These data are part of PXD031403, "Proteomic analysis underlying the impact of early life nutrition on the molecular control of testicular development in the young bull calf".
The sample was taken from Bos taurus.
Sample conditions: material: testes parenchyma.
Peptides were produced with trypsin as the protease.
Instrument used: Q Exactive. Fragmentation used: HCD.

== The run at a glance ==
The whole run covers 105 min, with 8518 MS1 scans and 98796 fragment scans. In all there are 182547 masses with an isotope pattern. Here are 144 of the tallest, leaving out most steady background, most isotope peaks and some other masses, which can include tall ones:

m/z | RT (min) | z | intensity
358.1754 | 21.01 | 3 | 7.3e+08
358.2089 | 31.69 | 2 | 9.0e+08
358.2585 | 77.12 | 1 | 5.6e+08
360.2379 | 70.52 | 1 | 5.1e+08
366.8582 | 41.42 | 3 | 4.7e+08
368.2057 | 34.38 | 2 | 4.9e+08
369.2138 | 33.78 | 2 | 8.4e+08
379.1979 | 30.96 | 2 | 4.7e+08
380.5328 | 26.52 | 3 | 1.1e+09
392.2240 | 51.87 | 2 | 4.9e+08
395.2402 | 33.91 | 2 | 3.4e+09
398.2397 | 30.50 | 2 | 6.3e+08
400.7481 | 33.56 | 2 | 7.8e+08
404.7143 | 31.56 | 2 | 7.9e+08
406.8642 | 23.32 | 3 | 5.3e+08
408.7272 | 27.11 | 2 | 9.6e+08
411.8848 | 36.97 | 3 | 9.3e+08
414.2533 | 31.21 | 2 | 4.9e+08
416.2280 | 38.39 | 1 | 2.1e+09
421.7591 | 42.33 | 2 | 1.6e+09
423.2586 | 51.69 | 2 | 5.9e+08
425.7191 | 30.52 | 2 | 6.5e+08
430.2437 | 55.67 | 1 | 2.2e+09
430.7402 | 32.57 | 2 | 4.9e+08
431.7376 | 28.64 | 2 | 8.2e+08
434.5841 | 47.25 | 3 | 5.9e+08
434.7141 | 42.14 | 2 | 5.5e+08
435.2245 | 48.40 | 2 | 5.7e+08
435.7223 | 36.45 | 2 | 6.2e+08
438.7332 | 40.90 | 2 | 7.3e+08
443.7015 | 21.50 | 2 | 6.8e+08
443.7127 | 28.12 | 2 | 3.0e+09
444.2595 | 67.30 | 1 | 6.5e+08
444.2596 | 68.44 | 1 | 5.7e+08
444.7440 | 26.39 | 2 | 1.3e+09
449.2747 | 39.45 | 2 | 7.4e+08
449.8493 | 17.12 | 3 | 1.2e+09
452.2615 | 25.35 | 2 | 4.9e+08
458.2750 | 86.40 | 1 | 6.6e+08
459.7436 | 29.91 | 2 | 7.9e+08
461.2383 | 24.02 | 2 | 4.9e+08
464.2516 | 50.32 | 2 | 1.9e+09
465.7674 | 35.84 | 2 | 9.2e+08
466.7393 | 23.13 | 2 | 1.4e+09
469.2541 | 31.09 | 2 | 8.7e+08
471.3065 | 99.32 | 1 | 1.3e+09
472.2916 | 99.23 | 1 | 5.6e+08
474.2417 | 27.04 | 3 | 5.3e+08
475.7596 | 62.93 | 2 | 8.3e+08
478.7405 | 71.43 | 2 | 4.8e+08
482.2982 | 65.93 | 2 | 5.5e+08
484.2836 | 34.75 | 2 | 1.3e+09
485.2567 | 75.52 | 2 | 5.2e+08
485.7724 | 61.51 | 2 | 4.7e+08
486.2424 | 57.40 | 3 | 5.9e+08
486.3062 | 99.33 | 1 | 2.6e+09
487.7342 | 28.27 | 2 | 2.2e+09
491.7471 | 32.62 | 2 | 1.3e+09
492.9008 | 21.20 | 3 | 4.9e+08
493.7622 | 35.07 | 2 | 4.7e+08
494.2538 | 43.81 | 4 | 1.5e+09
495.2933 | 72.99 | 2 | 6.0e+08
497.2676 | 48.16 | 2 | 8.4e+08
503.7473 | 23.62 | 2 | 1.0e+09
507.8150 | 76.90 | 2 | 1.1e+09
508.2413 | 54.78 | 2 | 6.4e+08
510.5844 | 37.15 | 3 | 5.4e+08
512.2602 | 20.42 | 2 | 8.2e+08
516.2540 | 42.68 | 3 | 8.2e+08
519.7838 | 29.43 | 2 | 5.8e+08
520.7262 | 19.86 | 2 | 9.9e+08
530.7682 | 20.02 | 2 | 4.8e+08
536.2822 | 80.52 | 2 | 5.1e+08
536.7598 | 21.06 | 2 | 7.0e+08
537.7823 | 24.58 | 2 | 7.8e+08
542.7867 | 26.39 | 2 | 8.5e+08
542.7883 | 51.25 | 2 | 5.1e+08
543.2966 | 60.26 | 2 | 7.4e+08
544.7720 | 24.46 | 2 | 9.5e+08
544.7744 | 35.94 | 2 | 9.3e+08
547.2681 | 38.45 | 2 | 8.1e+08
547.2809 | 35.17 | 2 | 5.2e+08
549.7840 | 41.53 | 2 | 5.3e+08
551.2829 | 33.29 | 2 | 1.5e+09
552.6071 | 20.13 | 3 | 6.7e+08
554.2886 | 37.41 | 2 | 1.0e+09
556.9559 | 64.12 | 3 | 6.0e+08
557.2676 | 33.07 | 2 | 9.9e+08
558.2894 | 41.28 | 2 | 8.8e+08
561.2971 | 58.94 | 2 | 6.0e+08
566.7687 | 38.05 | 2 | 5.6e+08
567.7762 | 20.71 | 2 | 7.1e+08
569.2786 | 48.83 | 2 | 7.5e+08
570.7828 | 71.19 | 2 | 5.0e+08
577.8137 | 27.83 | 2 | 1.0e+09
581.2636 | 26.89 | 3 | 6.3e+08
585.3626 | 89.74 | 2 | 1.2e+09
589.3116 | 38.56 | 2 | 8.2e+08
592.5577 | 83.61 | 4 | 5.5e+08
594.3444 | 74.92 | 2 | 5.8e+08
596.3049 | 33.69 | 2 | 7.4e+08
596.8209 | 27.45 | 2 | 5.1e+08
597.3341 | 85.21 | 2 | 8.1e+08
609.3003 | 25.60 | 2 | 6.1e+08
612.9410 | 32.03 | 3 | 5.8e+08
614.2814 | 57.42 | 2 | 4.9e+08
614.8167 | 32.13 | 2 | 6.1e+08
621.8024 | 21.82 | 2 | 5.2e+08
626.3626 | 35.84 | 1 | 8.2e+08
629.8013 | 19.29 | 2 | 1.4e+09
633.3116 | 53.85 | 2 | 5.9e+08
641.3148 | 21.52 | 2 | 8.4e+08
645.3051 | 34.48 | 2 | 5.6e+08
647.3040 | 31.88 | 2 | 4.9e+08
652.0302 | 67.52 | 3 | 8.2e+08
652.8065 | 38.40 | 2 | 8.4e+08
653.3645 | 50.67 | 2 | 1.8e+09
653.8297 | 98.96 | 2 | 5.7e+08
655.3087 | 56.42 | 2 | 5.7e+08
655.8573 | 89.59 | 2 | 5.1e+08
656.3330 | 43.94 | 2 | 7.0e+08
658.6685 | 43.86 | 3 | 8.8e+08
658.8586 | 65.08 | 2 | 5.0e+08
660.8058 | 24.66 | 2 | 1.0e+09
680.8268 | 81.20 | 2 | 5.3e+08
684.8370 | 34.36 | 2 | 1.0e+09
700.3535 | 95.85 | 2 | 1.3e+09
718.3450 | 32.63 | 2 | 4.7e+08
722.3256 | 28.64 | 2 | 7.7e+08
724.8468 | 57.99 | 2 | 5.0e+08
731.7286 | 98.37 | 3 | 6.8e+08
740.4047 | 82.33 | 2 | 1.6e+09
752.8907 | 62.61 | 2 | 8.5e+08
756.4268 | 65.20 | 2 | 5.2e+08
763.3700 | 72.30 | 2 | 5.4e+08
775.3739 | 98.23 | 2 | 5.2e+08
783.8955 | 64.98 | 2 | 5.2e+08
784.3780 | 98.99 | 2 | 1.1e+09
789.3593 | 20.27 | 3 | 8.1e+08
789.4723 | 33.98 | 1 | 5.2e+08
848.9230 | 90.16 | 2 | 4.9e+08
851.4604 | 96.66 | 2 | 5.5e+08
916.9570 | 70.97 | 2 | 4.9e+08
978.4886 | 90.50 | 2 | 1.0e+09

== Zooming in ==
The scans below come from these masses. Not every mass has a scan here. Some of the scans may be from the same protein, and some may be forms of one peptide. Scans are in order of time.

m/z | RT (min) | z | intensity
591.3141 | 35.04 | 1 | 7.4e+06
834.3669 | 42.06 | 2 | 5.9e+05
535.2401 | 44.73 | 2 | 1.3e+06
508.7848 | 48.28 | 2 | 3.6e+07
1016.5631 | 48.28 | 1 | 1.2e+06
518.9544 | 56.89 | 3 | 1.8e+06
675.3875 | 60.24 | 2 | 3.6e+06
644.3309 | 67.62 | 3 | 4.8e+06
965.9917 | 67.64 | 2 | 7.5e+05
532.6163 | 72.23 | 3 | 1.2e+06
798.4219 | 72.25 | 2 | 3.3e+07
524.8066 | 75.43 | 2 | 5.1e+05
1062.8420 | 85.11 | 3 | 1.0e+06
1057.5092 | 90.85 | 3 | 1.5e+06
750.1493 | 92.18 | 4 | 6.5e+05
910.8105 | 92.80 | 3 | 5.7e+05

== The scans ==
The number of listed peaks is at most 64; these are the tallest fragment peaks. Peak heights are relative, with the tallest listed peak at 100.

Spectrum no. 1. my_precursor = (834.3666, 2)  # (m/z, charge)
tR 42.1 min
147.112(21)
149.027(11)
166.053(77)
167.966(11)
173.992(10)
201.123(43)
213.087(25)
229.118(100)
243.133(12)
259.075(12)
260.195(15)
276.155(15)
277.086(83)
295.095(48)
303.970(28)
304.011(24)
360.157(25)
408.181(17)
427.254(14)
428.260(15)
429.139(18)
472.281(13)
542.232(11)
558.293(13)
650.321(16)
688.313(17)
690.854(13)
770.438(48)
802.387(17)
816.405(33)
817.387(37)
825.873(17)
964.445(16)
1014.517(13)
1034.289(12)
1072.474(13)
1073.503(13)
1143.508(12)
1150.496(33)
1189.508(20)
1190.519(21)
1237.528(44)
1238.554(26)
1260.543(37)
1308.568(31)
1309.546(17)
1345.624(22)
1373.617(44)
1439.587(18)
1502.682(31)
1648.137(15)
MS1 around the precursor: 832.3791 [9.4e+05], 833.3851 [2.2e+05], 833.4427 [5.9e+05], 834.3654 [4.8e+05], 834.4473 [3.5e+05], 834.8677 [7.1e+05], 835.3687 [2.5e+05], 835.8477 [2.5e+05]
Explained peaks: y1 +M(+15.99) (166.053), y2 +E (295.095), y3 +L (408.181), y8 (964.445), y10 +GE (1150.496), y11 +S (1237.528), y12 +A (1308.568), y13 +M (1439.587), b2 +VE (229.118), b3 +M (360.157), b11 (1189.508), b12 +A (1260.543), b13 +L (1373.617), b14 +E (1502.682), y2-H2O (277.086), y7-H2O (817.387), a2 (201.123), int LE (243.133), b11 isotope (1190.519)
Putative peptide: VEMASGEERAEALEM(+15.99)
Confidence in the match: high, 99%
Other contenders: none found
Protein: Microtubule-associated protein 4 (MAP4, P36225)

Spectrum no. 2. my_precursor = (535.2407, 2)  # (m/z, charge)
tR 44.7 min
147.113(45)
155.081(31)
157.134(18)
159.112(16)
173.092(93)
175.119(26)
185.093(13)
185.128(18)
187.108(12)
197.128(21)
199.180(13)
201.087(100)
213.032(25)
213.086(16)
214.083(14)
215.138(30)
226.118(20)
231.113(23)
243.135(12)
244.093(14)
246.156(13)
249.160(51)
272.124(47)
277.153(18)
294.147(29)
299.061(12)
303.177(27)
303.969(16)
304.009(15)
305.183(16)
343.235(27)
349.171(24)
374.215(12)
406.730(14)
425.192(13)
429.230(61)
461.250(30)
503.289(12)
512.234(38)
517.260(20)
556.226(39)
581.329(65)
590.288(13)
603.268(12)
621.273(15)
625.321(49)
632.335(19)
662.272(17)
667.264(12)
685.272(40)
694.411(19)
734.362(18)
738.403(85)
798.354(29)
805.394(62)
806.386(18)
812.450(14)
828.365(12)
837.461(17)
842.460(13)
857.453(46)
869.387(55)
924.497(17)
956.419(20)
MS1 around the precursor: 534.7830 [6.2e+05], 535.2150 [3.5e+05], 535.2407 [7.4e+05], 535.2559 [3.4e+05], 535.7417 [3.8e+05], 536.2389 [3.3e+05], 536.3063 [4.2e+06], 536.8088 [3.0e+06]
Explained peaks: y1 +K (147.113), y2 +M(+15.99) (294.147), y3 +M (425.192), y4 +M (556.226), y5 +E (685.272), y6 +L (798.354), y7 +A (869.387), b2 +AE (201.087), b3 +A (272.124), y5-CH4SO (621.273), y5-H2O (667.264), y6-CH4SO (734.362), y7-CH4SO (805.394), a2 (173.092)
Putative peptide: AEALEMMM(+15.99)K
Confidence in the match: fairly high, 85%
Other contenders: AEALEMM(+15.99)MK, very low, 10%
Localization is not certain.
Protein: Microtubule-associated protein 4 (MAP4, P36225)
Apparently also in the isolation window: GSSVLLYSDK (2+, m/z 534.78): y3 (349.171), y4 (512.234), y5 (625.321), y6 (738.403), y8 (924.497)

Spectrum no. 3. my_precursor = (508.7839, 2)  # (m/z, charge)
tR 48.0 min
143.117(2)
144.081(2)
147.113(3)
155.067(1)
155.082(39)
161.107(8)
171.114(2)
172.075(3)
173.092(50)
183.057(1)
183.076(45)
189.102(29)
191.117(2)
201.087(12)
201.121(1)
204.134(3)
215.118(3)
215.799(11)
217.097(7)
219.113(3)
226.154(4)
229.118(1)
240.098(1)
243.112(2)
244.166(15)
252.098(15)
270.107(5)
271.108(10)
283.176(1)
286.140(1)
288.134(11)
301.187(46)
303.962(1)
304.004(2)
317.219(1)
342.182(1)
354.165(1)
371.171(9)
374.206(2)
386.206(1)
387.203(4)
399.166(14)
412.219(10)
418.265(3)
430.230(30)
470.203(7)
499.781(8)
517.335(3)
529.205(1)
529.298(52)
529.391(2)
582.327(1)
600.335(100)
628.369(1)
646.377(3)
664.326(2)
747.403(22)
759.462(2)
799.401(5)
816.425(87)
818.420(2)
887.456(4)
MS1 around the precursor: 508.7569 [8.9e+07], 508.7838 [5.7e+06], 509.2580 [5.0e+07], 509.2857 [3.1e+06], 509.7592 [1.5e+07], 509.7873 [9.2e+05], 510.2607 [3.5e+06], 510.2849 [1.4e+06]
Explained peaks: y1 +K (147.113), y2 +G (204.134), y3 +L (317.219), y4 +T (418.265), y5 +V (517.335), y6 +E (646.377), y7 +I (759.462), y4-NH3²⁺ (201.121), y6-H2O (628.369), b2-H2O (240.098), b3-NH3 (354.165), p-H2O²⁺ (499.781)
Putative peptide: QEIEVTLGK
Confidence in the match: fairly high, 90%
Other contenders: none found
Protein: Microtubule-associated protein 4 (MAP4, P36225)

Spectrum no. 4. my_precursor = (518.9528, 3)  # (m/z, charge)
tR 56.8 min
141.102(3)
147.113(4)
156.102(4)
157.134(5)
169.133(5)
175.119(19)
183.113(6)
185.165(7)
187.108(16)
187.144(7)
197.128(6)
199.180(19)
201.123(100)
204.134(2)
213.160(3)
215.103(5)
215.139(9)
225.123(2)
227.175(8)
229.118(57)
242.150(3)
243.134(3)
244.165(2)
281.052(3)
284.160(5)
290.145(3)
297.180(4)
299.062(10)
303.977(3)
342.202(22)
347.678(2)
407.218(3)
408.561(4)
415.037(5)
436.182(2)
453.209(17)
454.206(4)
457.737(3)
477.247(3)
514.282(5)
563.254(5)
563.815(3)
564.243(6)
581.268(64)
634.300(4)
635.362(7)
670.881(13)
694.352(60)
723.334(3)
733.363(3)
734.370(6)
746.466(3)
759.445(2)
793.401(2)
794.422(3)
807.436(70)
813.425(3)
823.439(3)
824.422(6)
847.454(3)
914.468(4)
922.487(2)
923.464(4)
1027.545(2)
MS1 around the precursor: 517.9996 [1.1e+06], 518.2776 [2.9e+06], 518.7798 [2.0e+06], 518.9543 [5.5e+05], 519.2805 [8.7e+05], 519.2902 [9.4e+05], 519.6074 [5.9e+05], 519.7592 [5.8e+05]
Explained peaks: y1 +K (147.113), y2 +G (204.134), y11²⁺ (635.362), y12²⁺ +A (670.881), b2 +DV (215.103), y4-NH3²⁺ (201.123), a2 (187.108), int IEV (342.202)
Putative peptide: DVAPRQEIEVTLGK
Confidence in the match: fairly high, 85%
Other contenders: none found
Protein: Microtubule-associated protein 4 (MAP4, P36225)

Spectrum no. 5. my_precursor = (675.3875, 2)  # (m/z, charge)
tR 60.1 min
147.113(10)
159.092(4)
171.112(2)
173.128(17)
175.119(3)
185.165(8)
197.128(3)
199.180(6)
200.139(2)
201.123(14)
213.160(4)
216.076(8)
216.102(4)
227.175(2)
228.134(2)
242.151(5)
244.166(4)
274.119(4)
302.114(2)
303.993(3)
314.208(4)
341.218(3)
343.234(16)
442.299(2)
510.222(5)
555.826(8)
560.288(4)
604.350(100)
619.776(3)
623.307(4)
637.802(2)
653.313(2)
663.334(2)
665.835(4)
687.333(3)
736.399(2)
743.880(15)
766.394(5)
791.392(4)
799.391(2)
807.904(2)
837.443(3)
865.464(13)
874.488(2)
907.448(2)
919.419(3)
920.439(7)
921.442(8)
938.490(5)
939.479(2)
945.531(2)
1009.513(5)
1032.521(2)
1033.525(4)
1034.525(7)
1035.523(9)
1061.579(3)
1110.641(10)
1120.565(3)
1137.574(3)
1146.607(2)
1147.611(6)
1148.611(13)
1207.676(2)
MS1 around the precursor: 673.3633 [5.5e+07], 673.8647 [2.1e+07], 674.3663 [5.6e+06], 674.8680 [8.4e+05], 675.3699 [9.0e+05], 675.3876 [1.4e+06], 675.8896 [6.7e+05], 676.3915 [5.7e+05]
Explained peaks: y1 +K (147.113), y3 +PV (343.234), y4 +V (442.299), y10 (1110.641), y10²⁺ (555.826), y11²⁺ +P (604.350), int PPETEV (653.313)
Putative peptide: AAPPETEVIVPVK
Confidence in the match: low, 60%
Other contenders: none found
Protein: Microtubule-associated protein 4 (MAP4, P36225), if the peptide is right

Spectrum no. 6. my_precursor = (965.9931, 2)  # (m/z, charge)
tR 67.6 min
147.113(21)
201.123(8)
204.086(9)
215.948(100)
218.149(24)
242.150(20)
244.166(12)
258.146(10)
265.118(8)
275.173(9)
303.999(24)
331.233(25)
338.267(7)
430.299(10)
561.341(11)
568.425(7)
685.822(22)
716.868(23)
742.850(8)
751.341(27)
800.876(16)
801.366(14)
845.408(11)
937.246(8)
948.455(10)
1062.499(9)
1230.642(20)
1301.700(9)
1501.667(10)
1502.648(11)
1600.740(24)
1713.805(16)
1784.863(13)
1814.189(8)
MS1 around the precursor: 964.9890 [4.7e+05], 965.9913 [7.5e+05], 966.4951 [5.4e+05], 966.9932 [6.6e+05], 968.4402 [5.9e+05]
Explained peaks: y1 +K (147.113), y2 +A (218.149), y3 +L (331.233), y4 +V (430.299), y5 +M (561.341), y11 (1230.642), y12 +A (1301.700), y13²⁺ +M (716.868), y16²⁺ +AAD (845.408), b2 +LQ (242.150), b13²⁺ (685.822), b14 +M (1501.667), b14²⁺ (751.341), b15 +V (1600.740), b15²⁺ (800.876), b16 +L (1713.805), b17 +A (1784.863), y2-NH3 (201.123)
Putative peptide: LQAADMAPSREAEMVLAK
Confidence in the match: high, 99%
Other contenders: none found
Protein: Microtubule-associated protein 4 (MAP4, P36225)

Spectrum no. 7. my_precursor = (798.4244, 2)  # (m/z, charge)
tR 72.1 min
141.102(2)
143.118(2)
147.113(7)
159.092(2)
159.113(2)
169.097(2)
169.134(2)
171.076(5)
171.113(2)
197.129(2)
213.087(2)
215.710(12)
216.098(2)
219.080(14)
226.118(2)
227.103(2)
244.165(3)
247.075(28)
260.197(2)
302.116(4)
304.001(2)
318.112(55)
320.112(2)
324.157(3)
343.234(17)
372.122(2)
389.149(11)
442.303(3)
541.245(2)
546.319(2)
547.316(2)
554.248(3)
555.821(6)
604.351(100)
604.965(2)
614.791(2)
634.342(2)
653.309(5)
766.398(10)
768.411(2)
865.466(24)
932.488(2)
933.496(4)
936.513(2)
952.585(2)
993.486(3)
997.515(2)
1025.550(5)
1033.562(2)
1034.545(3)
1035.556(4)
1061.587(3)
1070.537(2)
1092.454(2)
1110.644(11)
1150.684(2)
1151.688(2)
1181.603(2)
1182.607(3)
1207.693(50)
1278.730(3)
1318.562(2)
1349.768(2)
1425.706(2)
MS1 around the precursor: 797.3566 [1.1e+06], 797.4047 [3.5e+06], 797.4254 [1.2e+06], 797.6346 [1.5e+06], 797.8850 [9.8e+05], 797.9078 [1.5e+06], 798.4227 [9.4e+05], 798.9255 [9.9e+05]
Explained peaks: y1 +K (147.113), y3 +PV (343.234), y4 +V (442.303), y10 (1110.644), y10²⁺ (555.821), y11 +P (1207.693), y11²⁺ (604.351), y12 +A (1278.730), y13 +A (1349.768), b2 +DM (247.075), b3 +A (318.112), b4 +A (389.149), y10-NH3²⁺ (547.316), a2 (219.080), int AP-CO (141.102), int AP (169.097), int VP-CO (169.134), int VP (197.129), int PE (227.103), int PPE (324.157), int PPETE (554.248), int PPETEV (653.309)
Putative peptide: DMAAPPETEVIVPVK
Confidence in the match: high, 99%
Other contenders: none found
Protein: Microtubule-associated protein 4 (MAP4, P36225)

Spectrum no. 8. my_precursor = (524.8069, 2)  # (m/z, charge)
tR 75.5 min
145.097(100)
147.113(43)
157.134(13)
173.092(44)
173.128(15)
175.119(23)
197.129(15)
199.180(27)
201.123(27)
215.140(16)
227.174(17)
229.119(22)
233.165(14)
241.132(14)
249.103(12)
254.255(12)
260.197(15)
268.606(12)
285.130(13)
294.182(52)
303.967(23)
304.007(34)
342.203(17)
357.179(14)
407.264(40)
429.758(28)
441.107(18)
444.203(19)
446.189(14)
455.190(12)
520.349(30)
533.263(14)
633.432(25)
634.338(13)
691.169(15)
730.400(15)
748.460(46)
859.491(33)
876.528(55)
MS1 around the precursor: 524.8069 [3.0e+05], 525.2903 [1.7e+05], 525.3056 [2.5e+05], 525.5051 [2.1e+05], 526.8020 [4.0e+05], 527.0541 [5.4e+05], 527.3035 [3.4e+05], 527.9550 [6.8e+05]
Explained peaks: y1 +K (147.113), y2 +F (294.182), y3 +L (407.264), y4 +L (520.349), y5 +I (633.432), y6 +D (748.460), y7 +Q (876.528), b2 +TA (173.092), y7-NH3 (859.491), y7-H2O²⁺ (429.758), a2 (145.097), int IL-CO (199.180), int DI-CO (201.123), int IL (227.174), int DI (229.119), int DIL (342.203), int QDI (357.179)
Putative peptide: TAQDILLFK
Confidence in the match: high, 99%
Other contenders: none found
Protein: Microtubule-associated protein 4 (MAP4, P36225)

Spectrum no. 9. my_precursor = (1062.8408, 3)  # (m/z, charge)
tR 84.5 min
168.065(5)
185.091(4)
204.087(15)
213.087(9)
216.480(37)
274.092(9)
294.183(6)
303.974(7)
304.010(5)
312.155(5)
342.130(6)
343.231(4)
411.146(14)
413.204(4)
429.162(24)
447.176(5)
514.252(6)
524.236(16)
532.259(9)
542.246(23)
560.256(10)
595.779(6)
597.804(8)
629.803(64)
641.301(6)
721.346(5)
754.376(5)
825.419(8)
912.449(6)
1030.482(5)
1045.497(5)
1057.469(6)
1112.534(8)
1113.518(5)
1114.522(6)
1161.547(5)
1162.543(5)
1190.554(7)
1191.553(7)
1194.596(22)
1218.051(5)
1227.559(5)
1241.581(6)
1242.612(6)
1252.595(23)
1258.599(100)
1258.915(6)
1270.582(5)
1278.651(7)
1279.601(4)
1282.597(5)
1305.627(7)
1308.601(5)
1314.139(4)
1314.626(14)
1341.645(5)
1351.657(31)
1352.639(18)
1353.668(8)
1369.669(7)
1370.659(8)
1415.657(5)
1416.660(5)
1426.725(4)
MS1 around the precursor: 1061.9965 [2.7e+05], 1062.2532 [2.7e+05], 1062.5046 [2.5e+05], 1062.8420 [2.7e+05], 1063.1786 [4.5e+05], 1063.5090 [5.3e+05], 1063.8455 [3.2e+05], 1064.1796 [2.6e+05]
Explained peaks: y3 +PVK (343.231), y10 (1161.547), y11 +P (1258.599), y11²⁺ (629.803), y25²⁺ (1314.139), y26²⁺ +I (1370.659), b4 (447.176), b5 +I (560.256), b7 +PP (754.376), y9-NH3²⁺ (524.236), y11-CH4SO (1194.596), y11-NH3 (1241.581), y11-CH4SO²⁺ (597.804), y13-NH3²⁺ (721.346), y25-NH3²⁺ (1305.627), b2-H2O (213.087), b3-H2O (342.130), b4-H2O (429.162), b5-H2O (542.246), a5 (532.259), int PPV (294.183), int PPVTMD (641.301), y10 isotope (1162.543)
Putative peptide: ETESIPPVTMDLASAEGTVPPTDQEM(+15.99)TPVK
Confidence in the match: low, 60%
Other contenders: none found
Protein: Microtubule-associated protein 4 (MAP4, P36225), if the peptide is right

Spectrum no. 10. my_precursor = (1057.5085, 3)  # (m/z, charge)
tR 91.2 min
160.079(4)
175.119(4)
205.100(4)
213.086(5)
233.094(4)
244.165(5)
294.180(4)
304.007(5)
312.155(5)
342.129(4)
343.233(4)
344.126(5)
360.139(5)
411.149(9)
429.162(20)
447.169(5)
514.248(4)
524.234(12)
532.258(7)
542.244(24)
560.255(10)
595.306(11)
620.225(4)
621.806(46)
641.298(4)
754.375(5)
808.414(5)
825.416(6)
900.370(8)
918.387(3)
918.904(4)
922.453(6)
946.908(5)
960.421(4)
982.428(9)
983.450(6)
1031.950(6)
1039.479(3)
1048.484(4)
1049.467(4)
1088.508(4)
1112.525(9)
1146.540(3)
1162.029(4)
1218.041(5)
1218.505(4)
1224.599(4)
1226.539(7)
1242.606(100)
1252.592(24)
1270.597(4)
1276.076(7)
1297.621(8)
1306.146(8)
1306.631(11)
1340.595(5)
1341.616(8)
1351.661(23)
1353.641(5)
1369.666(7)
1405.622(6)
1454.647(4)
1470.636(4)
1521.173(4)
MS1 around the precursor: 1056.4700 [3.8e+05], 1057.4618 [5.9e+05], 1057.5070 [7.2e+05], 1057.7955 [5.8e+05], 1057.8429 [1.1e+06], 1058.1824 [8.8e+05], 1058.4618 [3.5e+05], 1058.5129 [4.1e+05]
Explained peaks: y3 +PVK (343.233), y9 (1048.484), y11 +PP (1242.606), y11²⁺ (621.806), y25²⁺ (1306.146), b3 +ETE (360.139), b4 +S (447.169), b5 +I (560.255), b7 +PP (754.375), y11-H2O (1224.599), y25-NH3²⁺ (1297.621), b2-H2O (213.086), b3-H2O (342.129), b4-H2O (429.162), b5-H2O (542.244), a5 (532.258), int TM-CO (205.100), int TM (233.094), int PPV (294.180), int PPVTMD (641.298)
Putative peptide: ETESIPPVTMDLASAEGTVPPTDQEMTPVK
Confidence in the match: low, 60%
Other contenders: none found
Protein: Microtubule-associated protein 4 (MAP4, P36225), if the peptide is right

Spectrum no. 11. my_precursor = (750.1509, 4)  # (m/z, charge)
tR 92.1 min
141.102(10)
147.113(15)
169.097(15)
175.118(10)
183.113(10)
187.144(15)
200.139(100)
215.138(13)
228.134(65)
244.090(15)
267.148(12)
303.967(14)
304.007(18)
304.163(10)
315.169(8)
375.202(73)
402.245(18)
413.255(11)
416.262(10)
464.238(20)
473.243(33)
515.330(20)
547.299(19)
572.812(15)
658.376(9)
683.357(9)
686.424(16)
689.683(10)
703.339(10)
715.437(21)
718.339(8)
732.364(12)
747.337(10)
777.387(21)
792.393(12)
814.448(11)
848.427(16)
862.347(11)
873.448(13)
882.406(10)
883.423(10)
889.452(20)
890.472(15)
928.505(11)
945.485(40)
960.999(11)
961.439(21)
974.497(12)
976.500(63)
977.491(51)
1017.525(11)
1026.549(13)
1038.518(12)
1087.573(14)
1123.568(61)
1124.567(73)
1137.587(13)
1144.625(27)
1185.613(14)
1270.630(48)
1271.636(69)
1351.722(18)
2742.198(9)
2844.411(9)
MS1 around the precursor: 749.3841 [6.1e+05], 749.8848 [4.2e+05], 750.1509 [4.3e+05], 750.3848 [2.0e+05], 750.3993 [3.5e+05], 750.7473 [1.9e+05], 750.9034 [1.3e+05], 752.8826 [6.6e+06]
Explained peaks: y1 +R (175.118), y4 +ALG (416.262), y5 +M (547.299), y7 +TE (777.387), y8 +A (848.427), y9 +P (945.485), y9²⁺ (473.243), b9 (1038.518), b10 +V (1137.587), b12 +TL (1351.722), b19²⁺ (1026.549), y9-H2O²⁺ (464.238), b18-H2O²⁺ (960.999)
Putative peptide: DVAPRQEIEVTLGKDTVSLPATEMALGR via the M+1 peak
Confidence in the match: fairly high, 90%
Other contenders: none found
Protein: Microtubule-associated protein 4 (MAP4, P36225)

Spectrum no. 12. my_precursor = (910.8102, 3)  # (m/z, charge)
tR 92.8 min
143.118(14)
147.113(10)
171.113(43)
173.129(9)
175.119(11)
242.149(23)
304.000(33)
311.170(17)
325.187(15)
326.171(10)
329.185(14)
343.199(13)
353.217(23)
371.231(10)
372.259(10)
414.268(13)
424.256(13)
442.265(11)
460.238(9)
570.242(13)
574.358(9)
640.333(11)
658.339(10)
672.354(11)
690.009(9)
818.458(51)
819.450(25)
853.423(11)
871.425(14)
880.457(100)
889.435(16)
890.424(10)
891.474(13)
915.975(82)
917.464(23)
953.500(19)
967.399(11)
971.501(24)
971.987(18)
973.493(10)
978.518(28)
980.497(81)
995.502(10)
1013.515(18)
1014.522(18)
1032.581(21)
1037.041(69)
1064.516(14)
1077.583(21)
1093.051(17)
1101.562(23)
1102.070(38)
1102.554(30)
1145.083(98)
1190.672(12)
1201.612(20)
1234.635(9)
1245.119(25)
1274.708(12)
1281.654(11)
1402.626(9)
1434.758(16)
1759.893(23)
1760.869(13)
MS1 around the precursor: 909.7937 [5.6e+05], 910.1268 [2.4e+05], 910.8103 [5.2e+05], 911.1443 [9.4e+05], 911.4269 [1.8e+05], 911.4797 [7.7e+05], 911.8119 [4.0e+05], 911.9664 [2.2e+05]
Explained peaks: y1 +K (147.113), y5 (574.358), y8 +STE (891.474), y9 +S (978.518), y10 +V (1077.583), y11 +I (1190.672), y13 +ED (1434.758), y16 +PLD (1759.893), y16²⁺ (880.457), y17²⁺ +A (915.975), y18²⁺ +E (980.497), y19²⁺ +I (1037.041), y20²⁺ +E (1101.562), y21²⁺ +S (1145.083), y22²⁺ +L (1201.612), y23²⁺ +S (1245.119), b2 +VA (171.113), b3 +A (242.149), b4 +S (329.185), b5 +L (442.265), b7 +SE (658.339), b10 +IEA (971.501), y6-H2O²⁺ (343.199), y18-NH3²⁺ (971.987), y20-NH3²⁺ (1093.051), b4-H2O (311.170), b5-H2O (424.256), b7-H2O (640.333), b10-H2O (953.500), a2 (143.118), a5 (414.268), int PLD (326.171), int PLDED (570.242), y20²⁺ isotope (1102.070)
Putative peptide: VAASLSEIEAPLDEDIVSSTEIRSAK
Confidence in the match: high, 99%
Other contenders: none found
Protein: Microtubule-associated protein 4 (MAP4, P36225)

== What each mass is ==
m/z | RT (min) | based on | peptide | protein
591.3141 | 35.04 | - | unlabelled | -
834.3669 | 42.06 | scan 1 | VEMASGEERAEALEM(+15.99) | MAP4
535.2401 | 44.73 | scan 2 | AEALEMMM(+15.99)K (site uncertain) | MAP4
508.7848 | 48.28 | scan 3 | QEIEVTLGK | MAP4
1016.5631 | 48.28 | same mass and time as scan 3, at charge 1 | QEIEVTLGK | MAP4
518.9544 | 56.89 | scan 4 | DVAPRQEIEVTLGK | MAP4
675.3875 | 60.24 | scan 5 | AAPPETEVIVPVK (uncertain) | MAP4, if the peptide is right
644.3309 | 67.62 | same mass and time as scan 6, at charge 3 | LQAADMAPSREAEMVLAK | MAP4
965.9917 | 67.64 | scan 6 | LQAADMAPSREAEMVLAK | MAP4
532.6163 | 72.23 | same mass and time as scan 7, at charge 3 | DMAAPPETEVIVPVK | MAP4
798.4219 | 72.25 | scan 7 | DMAAPPETEVIVPVK | MAP4
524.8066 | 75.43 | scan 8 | TAQDILLFK | MAP4
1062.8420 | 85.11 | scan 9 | ETESIPPVTMDLASAEGTVPPTDQEM(+15.99)TPVK (uncertain) | MAP4, if the peptide is right
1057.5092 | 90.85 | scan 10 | ETESIPPVTMDLASAEGTVPPTDQEMTPVK (uncertain) | MAP4, if the peptide is right
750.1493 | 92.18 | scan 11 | DVAPRQEIEVTLGKDTVSLPATEMALGR via the M+1 peak | MAP4
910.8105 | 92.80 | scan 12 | VAASLSEIEAPLDEDIVSSTEIRSAK | MAP4

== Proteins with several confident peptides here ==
- Scans 1, 2, 3, 4, 6, 7, 8, 11 and 12: 9 peptides of Microtubule-associated protein 4 (MAP4, P36225). These scans cover residues 227-262, 344-352, 383-408, 437-451 and 466-493 of its 1072 residues. Scans 5, 9 and 10 may belong here too.